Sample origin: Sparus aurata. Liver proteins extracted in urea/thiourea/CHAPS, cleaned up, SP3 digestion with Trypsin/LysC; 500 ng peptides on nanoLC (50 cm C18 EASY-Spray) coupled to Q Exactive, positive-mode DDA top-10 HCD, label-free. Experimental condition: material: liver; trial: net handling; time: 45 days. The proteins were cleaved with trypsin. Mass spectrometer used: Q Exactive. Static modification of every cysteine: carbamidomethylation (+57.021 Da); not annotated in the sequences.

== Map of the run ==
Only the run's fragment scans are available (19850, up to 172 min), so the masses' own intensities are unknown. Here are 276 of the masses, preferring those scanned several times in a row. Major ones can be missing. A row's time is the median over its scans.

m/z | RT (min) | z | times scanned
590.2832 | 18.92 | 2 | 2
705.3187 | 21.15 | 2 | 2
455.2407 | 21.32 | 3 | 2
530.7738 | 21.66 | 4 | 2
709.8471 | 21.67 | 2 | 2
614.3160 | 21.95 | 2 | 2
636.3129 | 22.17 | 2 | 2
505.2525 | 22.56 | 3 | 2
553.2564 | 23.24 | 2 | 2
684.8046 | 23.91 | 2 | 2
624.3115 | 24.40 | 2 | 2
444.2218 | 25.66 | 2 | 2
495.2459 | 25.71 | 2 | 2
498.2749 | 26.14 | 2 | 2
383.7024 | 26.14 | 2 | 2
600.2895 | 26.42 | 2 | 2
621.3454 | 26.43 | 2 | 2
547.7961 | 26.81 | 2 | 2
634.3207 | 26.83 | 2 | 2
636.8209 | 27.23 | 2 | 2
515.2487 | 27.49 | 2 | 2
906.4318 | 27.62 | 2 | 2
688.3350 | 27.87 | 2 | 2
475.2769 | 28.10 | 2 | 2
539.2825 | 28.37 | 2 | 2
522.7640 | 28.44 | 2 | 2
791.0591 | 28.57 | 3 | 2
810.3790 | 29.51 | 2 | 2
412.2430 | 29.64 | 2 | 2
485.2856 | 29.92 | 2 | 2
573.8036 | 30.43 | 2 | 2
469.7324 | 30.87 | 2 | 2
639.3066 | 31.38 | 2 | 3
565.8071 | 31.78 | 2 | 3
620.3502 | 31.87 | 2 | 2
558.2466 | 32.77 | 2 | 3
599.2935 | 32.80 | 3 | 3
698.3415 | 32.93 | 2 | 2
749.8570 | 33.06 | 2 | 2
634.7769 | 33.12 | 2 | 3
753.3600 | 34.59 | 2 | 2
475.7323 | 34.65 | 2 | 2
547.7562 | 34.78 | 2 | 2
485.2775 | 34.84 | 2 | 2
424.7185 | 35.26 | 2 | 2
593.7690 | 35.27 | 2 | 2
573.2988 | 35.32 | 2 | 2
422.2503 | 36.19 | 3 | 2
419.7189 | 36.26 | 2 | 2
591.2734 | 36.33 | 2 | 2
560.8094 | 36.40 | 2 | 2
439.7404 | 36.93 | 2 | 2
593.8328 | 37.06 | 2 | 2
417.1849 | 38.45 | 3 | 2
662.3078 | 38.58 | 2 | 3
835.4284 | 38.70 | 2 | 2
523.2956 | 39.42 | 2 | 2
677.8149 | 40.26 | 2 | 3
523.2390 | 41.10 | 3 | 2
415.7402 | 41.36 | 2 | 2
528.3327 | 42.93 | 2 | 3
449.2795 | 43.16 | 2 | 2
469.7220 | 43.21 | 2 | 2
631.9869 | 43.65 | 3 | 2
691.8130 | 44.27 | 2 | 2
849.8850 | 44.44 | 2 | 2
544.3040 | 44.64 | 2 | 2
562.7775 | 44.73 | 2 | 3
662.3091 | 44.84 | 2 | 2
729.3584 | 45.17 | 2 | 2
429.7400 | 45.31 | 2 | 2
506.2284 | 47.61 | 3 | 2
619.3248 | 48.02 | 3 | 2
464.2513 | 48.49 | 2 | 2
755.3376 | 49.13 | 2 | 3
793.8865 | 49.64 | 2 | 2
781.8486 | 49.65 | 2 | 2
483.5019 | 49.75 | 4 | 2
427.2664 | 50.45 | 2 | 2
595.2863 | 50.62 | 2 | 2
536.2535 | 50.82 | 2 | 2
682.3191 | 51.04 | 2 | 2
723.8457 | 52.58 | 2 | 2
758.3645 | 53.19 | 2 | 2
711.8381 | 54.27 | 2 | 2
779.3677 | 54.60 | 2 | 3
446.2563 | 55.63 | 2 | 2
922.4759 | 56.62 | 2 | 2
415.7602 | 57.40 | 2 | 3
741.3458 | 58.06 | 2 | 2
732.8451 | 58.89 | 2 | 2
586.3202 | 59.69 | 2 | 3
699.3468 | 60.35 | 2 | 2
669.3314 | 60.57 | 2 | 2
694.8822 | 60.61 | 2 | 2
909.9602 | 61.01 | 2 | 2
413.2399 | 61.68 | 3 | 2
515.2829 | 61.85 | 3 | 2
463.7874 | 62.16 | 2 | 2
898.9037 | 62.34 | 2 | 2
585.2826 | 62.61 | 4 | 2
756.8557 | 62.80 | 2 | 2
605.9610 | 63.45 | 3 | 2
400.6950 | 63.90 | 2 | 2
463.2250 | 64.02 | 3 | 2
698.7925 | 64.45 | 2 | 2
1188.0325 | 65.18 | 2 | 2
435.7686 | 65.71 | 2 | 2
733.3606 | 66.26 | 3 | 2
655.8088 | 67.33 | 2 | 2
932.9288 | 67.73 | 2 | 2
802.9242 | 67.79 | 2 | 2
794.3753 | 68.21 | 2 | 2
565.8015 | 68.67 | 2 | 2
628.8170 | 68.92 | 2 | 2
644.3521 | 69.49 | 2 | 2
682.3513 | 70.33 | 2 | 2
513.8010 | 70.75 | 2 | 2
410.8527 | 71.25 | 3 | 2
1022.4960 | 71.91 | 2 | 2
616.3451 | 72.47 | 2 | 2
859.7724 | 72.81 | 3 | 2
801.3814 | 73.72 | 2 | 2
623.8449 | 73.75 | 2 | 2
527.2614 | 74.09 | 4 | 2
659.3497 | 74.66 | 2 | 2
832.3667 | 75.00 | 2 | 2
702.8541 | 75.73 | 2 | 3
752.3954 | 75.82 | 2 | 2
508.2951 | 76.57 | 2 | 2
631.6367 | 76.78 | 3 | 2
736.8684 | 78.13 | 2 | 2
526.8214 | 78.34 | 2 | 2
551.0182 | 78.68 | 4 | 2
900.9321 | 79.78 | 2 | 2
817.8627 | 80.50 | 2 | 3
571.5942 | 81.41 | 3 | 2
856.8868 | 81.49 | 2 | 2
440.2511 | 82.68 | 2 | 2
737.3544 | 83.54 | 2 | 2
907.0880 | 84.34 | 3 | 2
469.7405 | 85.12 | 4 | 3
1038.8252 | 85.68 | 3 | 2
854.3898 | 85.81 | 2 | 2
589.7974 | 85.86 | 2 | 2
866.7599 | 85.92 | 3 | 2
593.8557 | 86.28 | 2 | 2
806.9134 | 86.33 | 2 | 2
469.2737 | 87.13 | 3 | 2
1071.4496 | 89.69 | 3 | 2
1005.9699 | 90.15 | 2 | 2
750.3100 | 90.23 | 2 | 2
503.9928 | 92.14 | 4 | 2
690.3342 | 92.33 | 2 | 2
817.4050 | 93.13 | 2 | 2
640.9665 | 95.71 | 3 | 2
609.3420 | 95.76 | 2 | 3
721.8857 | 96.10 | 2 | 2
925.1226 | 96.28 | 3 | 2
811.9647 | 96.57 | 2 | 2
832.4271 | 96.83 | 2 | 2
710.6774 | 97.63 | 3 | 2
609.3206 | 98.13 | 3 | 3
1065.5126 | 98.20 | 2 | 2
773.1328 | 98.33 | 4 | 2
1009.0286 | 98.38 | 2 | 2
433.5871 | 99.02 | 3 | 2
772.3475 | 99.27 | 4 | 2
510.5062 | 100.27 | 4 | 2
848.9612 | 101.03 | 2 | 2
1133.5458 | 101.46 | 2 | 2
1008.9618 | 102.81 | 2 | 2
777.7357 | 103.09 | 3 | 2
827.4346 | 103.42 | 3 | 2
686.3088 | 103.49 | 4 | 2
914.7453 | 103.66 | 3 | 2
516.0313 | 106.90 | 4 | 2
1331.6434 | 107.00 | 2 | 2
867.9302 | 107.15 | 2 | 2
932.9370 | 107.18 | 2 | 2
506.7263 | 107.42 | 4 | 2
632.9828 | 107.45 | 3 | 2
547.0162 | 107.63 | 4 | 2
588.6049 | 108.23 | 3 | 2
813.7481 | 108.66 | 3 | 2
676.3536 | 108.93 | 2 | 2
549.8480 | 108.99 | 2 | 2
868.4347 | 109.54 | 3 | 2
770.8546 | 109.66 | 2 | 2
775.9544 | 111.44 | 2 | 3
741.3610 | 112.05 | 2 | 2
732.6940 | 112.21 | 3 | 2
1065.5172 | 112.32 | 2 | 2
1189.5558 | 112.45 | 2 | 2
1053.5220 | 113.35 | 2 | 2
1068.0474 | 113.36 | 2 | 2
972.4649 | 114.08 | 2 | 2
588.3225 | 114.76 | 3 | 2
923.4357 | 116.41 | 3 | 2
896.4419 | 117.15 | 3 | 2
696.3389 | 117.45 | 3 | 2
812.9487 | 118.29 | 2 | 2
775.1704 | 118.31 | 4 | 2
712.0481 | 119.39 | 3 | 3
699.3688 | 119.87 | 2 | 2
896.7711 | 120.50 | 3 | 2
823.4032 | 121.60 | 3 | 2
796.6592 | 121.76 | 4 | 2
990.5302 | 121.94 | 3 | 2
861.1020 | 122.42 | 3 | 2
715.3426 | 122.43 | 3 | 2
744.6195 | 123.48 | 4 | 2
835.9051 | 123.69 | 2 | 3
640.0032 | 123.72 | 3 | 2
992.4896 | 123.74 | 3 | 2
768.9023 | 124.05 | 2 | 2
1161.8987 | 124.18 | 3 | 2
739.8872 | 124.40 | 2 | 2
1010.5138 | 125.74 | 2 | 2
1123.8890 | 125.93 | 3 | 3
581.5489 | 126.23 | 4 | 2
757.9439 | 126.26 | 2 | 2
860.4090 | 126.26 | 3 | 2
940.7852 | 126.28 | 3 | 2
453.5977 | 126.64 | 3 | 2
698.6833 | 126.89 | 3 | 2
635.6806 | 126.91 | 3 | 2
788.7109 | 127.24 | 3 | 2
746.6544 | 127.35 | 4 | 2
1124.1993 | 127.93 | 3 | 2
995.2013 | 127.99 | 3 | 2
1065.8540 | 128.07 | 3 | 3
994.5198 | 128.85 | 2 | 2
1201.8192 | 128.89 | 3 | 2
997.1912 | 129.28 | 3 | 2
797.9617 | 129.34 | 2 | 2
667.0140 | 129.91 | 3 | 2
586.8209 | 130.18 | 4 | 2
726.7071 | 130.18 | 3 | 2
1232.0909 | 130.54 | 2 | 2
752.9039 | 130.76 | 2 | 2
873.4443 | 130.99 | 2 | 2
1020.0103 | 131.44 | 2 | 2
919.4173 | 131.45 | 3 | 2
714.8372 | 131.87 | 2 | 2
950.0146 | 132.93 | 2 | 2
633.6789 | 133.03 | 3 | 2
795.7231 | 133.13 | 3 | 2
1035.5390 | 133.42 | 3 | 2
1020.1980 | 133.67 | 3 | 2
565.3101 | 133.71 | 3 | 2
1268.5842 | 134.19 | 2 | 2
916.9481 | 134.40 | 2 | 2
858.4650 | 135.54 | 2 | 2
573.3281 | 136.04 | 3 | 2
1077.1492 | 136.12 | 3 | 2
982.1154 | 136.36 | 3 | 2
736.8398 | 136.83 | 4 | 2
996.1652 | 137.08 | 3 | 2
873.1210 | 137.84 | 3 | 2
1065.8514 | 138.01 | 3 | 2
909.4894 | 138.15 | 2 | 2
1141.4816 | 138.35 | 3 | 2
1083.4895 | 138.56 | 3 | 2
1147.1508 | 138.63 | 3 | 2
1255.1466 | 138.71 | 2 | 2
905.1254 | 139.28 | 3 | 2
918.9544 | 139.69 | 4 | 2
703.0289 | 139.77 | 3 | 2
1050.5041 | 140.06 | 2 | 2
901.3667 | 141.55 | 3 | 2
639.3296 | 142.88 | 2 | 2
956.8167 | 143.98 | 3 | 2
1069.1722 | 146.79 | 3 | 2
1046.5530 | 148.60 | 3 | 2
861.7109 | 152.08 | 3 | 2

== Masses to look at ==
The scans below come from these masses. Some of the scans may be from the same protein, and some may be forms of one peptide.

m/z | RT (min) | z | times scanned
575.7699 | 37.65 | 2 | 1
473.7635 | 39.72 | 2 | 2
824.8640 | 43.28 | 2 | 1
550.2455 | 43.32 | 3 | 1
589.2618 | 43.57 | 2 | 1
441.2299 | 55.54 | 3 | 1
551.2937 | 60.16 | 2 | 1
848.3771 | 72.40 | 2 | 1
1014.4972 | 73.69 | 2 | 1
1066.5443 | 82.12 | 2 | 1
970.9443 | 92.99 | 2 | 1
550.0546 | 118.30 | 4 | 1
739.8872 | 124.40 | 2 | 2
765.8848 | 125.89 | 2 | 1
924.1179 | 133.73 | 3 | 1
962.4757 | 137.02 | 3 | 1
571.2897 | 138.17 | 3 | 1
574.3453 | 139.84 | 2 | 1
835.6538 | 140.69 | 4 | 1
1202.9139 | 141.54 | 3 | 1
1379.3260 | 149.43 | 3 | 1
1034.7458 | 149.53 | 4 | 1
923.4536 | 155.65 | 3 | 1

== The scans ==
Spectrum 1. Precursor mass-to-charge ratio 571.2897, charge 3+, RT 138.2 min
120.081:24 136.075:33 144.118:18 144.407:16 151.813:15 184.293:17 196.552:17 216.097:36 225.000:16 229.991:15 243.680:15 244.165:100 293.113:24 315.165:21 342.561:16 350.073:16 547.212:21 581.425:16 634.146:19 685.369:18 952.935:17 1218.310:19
Shortlist:
#1 TNVLYELAQYASDPK [0.60]
Assignments:
* 244.165 = y2
* 216.097 = b2
* 315.165 = b3
* 136.075 = imm. Y

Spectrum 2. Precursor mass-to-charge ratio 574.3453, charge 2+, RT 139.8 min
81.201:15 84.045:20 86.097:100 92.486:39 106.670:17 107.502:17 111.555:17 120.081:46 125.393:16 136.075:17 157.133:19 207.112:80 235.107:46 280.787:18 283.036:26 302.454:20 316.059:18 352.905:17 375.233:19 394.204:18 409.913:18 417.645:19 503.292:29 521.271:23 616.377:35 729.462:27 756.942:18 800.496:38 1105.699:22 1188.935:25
Shortlist:
#1 SFLALIQSIR [0.99]
Assignments:
* 375.233 = y3
* 503.292 = y4
* 616.377 = y5
* 729.462 = y6
* 800.496 = y7
* 235.107 = b2
* 207.112 = a2
* 84.045 = imm. Q-NH3
* 86.097 = imm. L/I
* 120.081 = imm. F

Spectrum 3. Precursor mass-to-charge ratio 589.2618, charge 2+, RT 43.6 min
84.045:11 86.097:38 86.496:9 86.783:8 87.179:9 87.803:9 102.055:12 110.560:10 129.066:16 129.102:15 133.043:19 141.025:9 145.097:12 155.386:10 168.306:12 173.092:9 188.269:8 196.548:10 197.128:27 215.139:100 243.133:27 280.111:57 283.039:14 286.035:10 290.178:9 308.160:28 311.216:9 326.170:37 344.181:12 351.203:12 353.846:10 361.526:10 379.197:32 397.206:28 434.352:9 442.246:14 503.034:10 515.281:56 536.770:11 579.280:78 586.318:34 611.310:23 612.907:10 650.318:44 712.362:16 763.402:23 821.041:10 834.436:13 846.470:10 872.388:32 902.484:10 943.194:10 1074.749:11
Shortlist: no reliable match
Seems to contain ions of: EITALAPSTM[Oxidation]K (2+), giving b2 243.133, b3 344.181, y5 579.280, y6 650.318, y7 763.402, y8 834.436

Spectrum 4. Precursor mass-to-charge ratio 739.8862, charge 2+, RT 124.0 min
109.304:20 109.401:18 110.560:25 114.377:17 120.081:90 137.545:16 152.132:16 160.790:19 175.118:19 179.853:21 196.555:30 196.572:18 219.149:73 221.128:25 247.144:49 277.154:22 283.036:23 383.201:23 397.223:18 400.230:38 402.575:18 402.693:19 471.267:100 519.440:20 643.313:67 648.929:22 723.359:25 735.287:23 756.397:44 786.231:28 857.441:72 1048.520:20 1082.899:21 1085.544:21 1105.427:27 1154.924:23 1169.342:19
Shortlist:
#1 VFFDITIGDAPAGR [0.99]
Assignments:
* 175.118 = y1
* 400.230 = y4
* 471.267 = y5
* 643.313 = y7
* 756.397 = y8
* 857.441 = y9
* 1085.544 = y11
* 247.144 = b2
* 723.359 = b6
* 383.201 = y4-NH3
* 219.149 = a2
* 120.081 = imm. F

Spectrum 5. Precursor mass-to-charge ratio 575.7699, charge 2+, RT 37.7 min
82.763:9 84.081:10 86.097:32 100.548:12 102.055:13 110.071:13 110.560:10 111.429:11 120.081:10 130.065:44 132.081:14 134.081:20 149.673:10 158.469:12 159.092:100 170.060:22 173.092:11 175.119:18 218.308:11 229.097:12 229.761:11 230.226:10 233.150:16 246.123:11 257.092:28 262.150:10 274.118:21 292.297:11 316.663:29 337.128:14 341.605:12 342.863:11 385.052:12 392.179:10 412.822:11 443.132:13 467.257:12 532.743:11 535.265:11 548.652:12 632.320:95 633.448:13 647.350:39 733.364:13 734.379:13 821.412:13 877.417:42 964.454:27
Shortlist:
#1 WSGSTPICSR [0.99]
Assignments:
* 175.119 = y1
* 262.150 = y2
* 535.265 = y4
* 632.320 = y5
* 316.663 = y5^2
* 733.364 = y6
* 877.417 = y8
* 964.454 = y9
* 274.118 = b2
* 246.123 = a2
* 86.097 = imm. L/I
* 159.092 = imm. W

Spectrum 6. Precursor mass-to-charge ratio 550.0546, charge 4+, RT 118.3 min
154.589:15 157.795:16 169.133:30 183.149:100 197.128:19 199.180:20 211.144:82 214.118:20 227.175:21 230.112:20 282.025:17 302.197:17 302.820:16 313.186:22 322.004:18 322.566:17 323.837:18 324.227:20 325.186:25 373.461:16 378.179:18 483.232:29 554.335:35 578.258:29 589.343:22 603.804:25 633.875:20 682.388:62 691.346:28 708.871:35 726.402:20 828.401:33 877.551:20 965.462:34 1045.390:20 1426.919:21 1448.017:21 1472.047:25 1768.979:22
Shortlist:
#1 PLFPVAGVPILQHHIEACAK [0.99]
Assignments:
* 378.179 = y3
* 578.258 = y5
* 691.346 = y6
* 828.401 = y7
* 965.462 = y8
* 483.232 = y8^2
* 603.804 = y10^2
* 708.871 = y12^2
* 211.144 = b2
* 554.335 = b5
* 682.388 = b7
* 183.149 = a2
* 169.133 = PV-CO internal
* 197.128 = PV internal
* 199.180 = IL-CO internal
* 227.175 = IL internal
* 324.227 = PIL internal
* 325.186 = PVAG internal
* 589.343 = PILQH internal
* 726.402 = PILQHH internal

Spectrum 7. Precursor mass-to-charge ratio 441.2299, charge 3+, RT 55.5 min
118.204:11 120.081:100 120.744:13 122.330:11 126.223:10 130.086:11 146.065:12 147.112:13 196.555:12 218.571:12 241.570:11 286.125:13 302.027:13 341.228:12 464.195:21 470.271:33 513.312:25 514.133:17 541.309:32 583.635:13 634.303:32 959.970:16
Shortlist:
#1 RALEAFGLDSDK [0.99]
Assignments:
* 147.112 = y1
* 464.195 = y4
* 634.303 = y6
* 341.228 = b3
* 470.271 = b4
* 541.309 = b5
* 130.086 = y1-NH3
* 513.312 = a5
* 120.081 = imm. F

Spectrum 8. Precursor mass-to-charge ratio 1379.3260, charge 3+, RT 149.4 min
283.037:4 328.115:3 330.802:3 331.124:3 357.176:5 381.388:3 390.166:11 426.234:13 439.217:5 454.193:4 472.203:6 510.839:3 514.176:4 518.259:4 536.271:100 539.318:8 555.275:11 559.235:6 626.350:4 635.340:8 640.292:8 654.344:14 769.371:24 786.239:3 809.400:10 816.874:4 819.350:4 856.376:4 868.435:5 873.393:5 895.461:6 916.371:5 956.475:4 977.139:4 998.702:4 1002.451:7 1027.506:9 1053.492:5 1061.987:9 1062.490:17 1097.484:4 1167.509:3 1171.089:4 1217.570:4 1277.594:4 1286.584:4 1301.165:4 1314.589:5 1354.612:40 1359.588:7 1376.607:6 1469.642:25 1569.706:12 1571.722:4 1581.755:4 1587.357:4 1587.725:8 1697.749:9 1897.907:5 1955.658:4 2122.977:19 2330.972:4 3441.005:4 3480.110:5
Shortlist:
#1 DLQDSVNTFGANNPLTNLVPSLQEVDPDDAFSSVPYEK [0.90]
Assignments:
* 439.217 = y3
* 536.271 = y4
* 635.340 = y5
* 809.400 = y7
* 956.475 = y8
* 1027.506 = y9
* 1354.612 = y12
* 1469.642 = y13
* 1697.749 = y15
* 2122.977 = y19
* 1061.987 = y19^2
* 357.176 = b3
* 472.203 = b4
* 559.235 = b5
* 873.393 = b8
* 1376.607 = b13
* 518.259 = y4-H2O
* 454.193 = b4-H2O
* 640.292 = b6-H2O
* 1002.451 = b9-H2O
* 1359.588 = b13-NH3
* 1569.706 = b15-NH3
* 328.115 = DPD internal
* 331.124 = QDS internal
* 390.166 = PYE internal
* 426.234 = NPLT internal
* 539.318 = PLTNL internal
* 555.275 = PSLQE internal
* 654.344 = PSLQEV internal
* 1062.490 = y19^2 isotope

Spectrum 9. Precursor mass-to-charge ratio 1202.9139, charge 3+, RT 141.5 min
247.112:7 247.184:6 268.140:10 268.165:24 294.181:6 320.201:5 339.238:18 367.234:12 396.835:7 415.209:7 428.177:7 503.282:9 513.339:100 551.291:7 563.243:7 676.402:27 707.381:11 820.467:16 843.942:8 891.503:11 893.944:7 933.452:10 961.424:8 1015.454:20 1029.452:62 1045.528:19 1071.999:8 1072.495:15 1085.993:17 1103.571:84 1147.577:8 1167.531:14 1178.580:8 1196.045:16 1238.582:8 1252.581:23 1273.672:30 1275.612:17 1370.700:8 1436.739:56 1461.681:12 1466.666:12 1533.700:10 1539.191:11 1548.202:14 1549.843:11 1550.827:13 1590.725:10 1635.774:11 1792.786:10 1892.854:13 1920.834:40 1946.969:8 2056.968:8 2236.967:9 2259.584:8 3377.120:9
Shortlist:
#1 [Gln->pyro-Glu]-QRFPCFLLTEGEESNEHIYGLPSNEYPGLVK [0.90]
Assignments:
* 513.339 = y5
* 676.402 = y6
* 1103.571 = y10
* 1273.672 = y12
* 1436.739 = y13
* 843.942 = y15^2
* 268.140 = b2
* 415.209 = b3
* 1045.528 = b8
* 1275.612 = b10
* 1461.681 = b12
* 1590.725 = b13
* 1920.834 = b16
* 1029.452 = b17^2
* 1085.993 = b18^2
* 1167.531 = b19^2
* 1196.045 = b20^2
* 1252.581 = b21^2
* 1539.191 = b26-NH3^2
* 1892.854 = a16
* 268.165 = GLP internal
* 367.234 = PGLV internal
* 428.177 = PSNE internal

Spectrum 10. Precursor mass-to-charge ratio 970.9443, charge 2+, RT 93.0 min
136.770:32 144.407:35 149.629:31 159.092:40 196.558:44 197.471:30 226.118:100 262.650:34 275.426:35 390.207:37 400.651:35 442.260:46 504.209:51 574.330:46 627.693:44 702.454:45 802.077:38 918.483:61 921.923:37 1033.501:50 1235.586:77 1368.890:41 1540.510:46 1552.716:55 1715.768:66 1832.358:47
Shortlist:
#1 PQYDTTMADACIALSQR [0.99]
Assignments:
* 390.207 = y3
* 574.330 = y5
* 918.483 = y8
* 1033.501 = y9
* 1235.586 = y11
* 1552.716 = y14
* 1715.768 = y15
* 226.118 = b2
* 504.209 = b4

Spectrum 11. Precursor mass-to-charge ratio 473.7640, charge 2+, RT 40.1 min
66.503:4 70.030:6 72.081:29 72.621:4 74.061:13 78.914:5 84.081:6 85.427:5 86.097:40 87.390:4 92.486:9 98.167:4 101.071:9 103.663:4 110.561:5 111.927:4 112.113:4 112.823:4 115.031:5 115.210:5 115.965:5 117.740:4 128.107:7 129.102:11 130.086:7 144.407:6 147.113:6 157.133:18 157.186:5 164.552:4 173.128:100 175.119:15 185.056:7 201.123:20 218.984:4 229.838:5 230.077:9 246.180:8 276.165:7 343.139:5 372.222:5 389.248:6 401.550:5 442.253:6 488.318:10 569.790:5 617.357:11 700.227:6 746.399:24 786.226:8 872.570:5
Shortlist:
#1 TVEEVLTR [0.99]
Assignments:
* 175.119 = y1
* 276.165 = y2
* 389.248 = y3
* 488.318 = y4
* 617.357 = y5
* 746.399 = y6
* 201.123 = b2
* 372.222 = y3-NH3
* 74.061 = a1
* 173.128 = a2
* 72.081 = imm. V
* 86.097 = imm. L/I

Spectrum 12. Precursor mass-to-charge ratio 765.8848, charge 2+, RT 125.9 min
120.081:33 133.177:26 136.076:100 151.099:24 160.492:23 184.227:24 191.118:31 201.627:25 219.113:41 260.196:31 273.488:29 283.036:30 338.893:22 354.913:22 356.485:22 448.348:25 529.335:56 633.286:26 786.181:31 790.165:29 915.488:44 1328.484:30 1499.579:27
Shortlist:
#1 AFYSFWAEPATIK [0.90]
Assignments:
* 260.196 = y2
* 529.335 = y5
* 915.488 = y8
* 219.113 = b2
* 191.118 = a2
* 120.081 = imm. F
* 136.076 = imm. Y

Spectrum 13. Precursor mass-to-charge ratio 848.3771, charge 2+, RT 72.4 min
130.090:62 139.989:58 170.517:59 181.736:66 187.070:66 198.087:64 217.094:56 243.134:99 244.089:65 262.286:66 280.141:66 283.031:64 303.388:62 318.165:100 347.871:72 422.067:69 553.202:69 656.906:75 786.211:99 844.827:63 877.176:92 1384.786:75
Shortlist:
#1 EGGQSYQDAVQSGALEG [0.60]
Assignments:
* 318.165 = y3
* 187.070 = b2
* 244.089 = b3

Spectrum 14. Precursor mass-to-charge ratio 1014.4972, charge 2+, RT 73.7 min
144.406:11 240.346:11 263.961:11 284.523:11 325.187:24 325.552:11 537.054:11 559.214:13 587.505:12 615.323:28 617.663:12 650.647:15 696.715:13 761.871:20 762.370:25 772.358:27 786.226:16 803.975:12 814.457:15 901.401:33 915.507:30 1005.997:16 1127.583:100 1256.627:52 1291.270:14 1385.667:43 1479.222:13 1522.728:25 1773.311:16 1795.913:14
Shortlist:
#1 ITQYHEEPDTPCVLGLR [0.90]
Assignments:
* 814.457 = y7
* 915.507 = y8
* 1127.583 = y10
* 1256.627 = y11
* 1385.667 = y12
* 1522.728 = y13
* 761.871 = y13^2
* 772.358 = b6
* 901.401 = b7
* 325.187 = b3-H2O
* 559.214 = YHEE internal
* 762.370 = y13^2 isotope

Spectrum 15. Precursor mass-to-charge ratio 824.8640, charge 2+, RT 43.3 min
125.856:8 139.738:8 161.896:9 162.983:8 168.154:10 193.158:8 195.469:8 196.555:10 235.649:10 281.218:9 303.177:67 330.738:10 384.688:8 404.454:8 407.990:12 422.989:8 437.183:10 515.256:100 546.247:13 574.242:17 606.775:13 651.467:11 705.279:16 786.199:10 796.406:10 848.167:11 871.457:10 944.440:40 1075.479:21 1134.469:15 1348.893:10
Shortlist:
#1 ICYHMGSVADPDQR [0.90]
Assignments:
* 303.177 = y2
* 515.256 = y4
* 944.440 = y9
* 1075.479 = y10
* 606.775 = y11^2
* 437.183 = b3
* 574.242 = b4
* 705.279 = b5
* 1134.469 = b10
* 546.247 = a4

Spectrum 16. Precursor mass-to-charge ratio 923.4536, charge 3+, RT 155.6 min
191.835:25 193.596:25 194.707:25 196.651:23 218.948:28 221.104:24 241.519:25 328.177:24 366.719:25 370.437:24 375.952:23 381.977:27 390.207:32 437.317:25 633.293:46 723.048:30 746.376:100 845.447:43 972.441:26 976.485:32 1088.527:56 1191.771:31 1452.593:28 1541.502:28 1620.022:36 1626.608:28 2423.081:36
Shortlist:
#1 DAPITYEALMGLEYLDQVLNESQR [0.60]
Assignments:
* 390.207 = y3
* 633.293 = y5
* 746.376 = y6
* 845.447 = y7
* 1088.527 = y9

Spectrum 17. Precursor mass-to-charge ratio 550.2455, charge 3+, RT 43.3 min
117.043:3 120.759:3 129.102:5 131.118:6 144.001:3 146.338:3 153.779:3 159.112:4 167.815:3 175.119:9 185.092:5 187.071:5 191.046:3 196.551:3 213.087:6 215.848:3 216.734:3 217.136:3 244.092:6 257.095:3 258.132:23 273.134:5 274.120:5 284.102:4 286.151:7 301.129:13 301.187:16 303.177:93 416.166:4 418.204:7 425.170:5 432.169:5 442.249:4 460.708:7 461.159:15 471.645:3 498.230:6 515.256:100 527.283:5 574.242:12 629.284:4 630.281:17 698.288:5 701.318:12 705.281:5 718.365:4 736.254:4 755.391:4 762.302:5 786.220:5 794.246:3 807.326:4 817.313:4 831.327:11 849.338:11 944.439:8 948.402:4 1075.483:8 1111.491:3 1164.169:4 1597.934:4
Same neutral mass as scan 15, in a different charge state and at about the same time. Shared peaks include that scan's b4, b5, y2, y4, y9 and y10.
Shortlist:
#1 ICYHMGSVADPDQR [0.99]
Assignments:
* 175.119 = y1
* 303.177 = y2
* 418.204 = y3
* 515.256 = y4
* 258.132 = y4^2
* 630.281 = y5
* 701.318 = y6
* 944.439 = y9
* 1075.483 = y10
* 274.120 = b2
* 574.242 = b4
* 705.281 = b5
* 762.302 = b6
* 849.338 = b7
* 425.170 = b7^2
* 948.402 = b8
* 286.151 = y2-NH3
* 498.230 = y4-NH3
* 831.327 = b7-H2O
* 416.166 = b7-H2O^2
* 185.092 = DP-CO internal
* 187.071 = AD internal
* 213.087 = DP internal
* 244.092 = DQ internal
* 273.134 = YH-CO internal
* 301.129 = YH internal
* 432.169 = YHM internal
* 461.159 = CYH internal

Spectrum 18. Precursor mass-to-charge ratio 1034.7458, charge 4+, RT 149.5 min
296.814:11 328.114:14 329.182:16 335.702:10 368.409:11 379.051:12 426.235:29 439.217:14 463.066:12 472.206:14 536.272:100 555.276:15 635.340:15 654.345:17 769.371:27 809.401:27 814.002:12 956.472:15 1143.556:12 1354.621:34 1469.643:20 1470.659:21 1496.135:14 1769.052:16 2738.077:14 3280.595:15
The same neutral mass as scan 8, in a different charge state and at about the same time. The peaks in common include that scan's b4, y3, y4, y5, y7, y8, y12 and y13.
Shortlist:
#1 DLQDSVNTFGANNPLTNLVPSLQEVDPDDAFSSVPYEK [0.60]
Assignments:
* 439.217 = y3
* 536.272 = y4
* 635.340 = y5
* 809.401 = y7
* 956.472 = y8
* 1354.621 = y12
* 1469.643 = y13
* 472.206 = b4
* 329.182 = a3
* 328.114 = DPD internal
* 426.235 = NPLT internal
* 555.276 = PSLQE internal
* 654.345 = PSLQEV internal
* 1470.659 = y13 isotope

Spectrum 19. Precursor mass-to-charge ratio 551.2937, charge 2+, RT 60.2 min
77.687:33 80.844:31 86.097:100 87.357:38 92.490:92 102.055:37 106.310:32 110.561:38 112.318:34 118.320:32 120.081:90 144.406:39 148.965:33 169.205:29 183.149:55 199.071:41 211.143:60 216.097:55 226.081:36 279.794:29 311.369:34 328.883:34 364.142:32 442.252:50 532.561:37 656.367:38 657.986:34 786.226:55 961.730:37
Shortlist:
#1 TNLSEPVDVK [0.60]
Assignments:
* 216.097 = b2
* 199.071 = b2-NH3
* 86.097 = imm. L/I
* 102.055 = imm. E

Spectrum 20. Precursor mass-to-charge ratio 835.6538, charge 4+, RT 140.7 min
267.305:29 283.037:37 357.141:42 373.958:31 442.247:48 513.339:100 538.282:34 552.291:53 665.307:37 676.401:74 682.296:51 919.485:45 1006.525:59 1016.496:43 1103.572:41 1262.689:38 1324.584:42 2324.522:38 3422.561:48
Compared with scan 9, this peptide measures about 267.13 Da lighter. Recurring here: scan 9's y5, y6 and y10. Moved by the same mass: that scan's y12 to 1006.525 (y9 here).
Shortlist:
#1 FPCFLLTEGEESNEHIYGLPSNEYPGLVK [0.60]
Assignments:
* 513.339 = y5
* 676.401 = y6
* 919.485 = y8
* 1006.525 = y9
* 1103.572 = y10
* 552.291 = y10^2
* 665.307 = b5

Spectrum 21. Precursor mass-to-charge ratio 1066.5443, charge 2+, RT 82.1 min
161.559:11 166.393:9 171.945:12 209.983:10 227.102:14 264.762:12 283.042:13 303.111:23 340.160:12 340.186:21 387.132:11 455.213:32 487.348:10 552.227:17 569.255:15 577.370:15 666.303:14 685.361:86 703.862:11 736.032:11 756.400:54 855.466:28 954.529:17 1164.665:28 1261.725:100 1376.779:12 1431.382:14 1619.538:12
Shortlist:
#1 AACPELDNPPLVVAPNQQAK [0.90]
Assignments:
* 685.361 = y6
* 756.400 = y7
* 855.466 = y8
* 954.529 = y9
* 1164.665 = y11
* 1261.725 = y12
* 303.111 = b3
* 227.102 = PE internal
* 340.160 = PNQ internal
* 340.186 = PEL internal
* 387.132 = CPE internal
* 455.213 = PELD internal
* 569.255 = PELDN internal
* 577.370 = PPLVVA internal
* 666.303 = PELDNP internal

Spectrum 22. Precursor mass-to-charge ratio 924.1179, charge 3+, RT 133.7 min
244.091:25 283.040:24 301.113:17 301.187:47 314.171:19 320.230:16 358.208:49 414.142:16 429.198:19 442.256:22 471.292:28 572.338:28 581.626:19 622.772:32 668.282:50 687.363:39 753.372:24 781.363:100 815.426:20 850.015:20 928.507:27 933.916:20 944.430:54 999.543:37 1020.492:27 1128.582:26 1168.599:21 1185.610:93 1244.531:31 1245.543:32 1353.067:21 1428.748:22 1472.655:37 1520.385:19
Shortlist:
#1 HIDCAAIYGNEVEIGEALQDTLGPGK [0.99]
Assignments:
* 301.187 = y3
* 358.208 = y4
* 471.292 = y5
* 572.338 = y6
* 687.363 = y7
* 815.426 = y8
* 928.507 = y9
* 999.543 = y10
* 1128.582 = y11
* 1185.610 = y12
* 668.282 = b6
* 781.363 = b7
* 944.430 = b8
* 1244.531 = b11
* 622.772 = b11^2
* 1472.655 = b13
* 753.372 = a7
* 244.091 = NE internal
* 301.113 = GNE internal
* 314.171 = EAL internal
* 429.198 = EIGE internal
* 1245.543 = b11 isotope

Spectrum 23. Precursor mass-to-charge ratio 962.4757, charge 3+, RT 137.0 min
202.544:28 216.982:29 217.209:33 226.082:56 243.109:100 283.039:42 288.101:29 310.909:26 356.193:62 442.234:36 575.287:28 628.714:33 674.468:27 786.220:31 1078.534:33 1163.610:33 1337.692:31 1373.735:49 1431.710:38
Shortlist:
#1 NQLTCLPDDLGNLSSLQHLDLYNNK [0.60]
Assignments:
* 1431.710 = y12
* 1078.534 = y19^2
* 243.109 = b2
* 356.193 = b3
* 226.082 = b2-NH3

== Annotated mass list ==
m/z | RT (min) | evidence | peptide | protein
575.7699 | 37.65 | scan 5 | WSGSTPICSR | C3/C5 convertase (A0A671VIF6)
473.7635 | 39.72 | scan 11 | TVEEVLTR | ALDH2
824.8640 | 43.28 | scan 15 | ICYHMGSVADPDQR | PIPOX
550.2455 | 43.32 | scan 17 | ICYHMGSVADPDQR | PIPOX
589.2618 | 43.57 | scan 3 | no label | -
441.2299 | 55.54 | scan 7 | RALEAFGLDSDK | SHMT1
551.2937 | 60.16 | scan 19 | TNLSEPVDVK (uncertain) | Cytochrome P450, family 3, subfamily c, polypeptide 3 (A0A671WKU0), if the peptide is right
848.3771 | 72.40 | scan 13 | EGGQSYQDAVQSGALEG (uncertain) | TCP1, if the peptide is right
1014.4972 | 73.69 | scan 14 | ITQYHEEPDTPCVLGLR | si:dkey-69o16.5
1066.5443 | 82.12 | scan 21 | AACPELDNPPLVVAPNQQAK | RARS1
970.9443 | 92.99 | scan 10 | PQYDTTMADACIALSQR | LTA4H
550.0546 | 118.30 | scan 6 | PLFPVAGVPILQHHIEACAK | GMPPA
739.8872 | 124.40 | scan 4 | VFFDITIGDAPAGR | Peptidyl-prolyl cis-trans isomerase (A0A671YKH6)
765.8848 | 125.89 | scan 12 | AFYSFWAEPATIK | MTTP
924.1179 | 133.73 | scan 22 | HIDCAAIYGNEVEIGEALQDTLGPGK | AKR1A1
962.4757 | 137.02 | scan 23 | NQLTCLPDDLGNLSSLQHLDLYNNK (uncertain) | lrrc59, if the peptide is right
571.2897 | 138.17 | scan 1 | TNVLYELAQYASDPK (uncertain) | POR, if the peptide is right
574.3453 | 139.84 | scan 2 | SFLALIQSIR | MTTP
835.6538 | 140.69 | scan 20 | FPCFLLTEGEESNEHIYGLPSNEYPGLVK (uncertain) | PIPOX, if the peptide is right
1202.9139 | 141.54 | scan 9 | [Gln->pyro-Glu]-QRFPCFLLTEGEESNEHIYGLPSNEYPGLVK | PIPOX
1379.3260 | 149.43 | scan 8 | DLQDSVNTFGANNPLTNLVPSLQEVDPDDAFSSVPYEK | LTA4H
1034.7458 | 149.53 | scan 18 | DLQDSVNTFGANNPLTNLVPSLQEVDPDDAFSSVPYEK (uncertain) | LTA4H, if the peptide is right
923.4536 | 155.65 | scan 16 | DAPITYEALMGLEYLDQVLNESQR (uncertain) | Cytochrome P450, family 3, subfamily c, polypeptide 3 (A0A671WKU0), if the peptide is right

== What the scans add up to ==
- Scans 2 and 12: 2 peptides of Microsomal triglyceride transfer protein (MTTP, A0A671WSY9). These scans cover residues 140-152 and 334-343 of its 893 residues.
- Scans 8 and 10: 2 peptides of Leukotriene A(4) hydrolase (LTA4H, A0A671UCF5). These scans cover residues 346-383 and 456-472 of its 875 residues. Scan 18 may belong here too.
- Scans 9, 15 and 17: 2 peptides of Peroxisomal sarcosine oxidase (PIPOX, A0A671X410). These scans cover residues 241-285 of its 389 residues. Scan 20 may belong here too.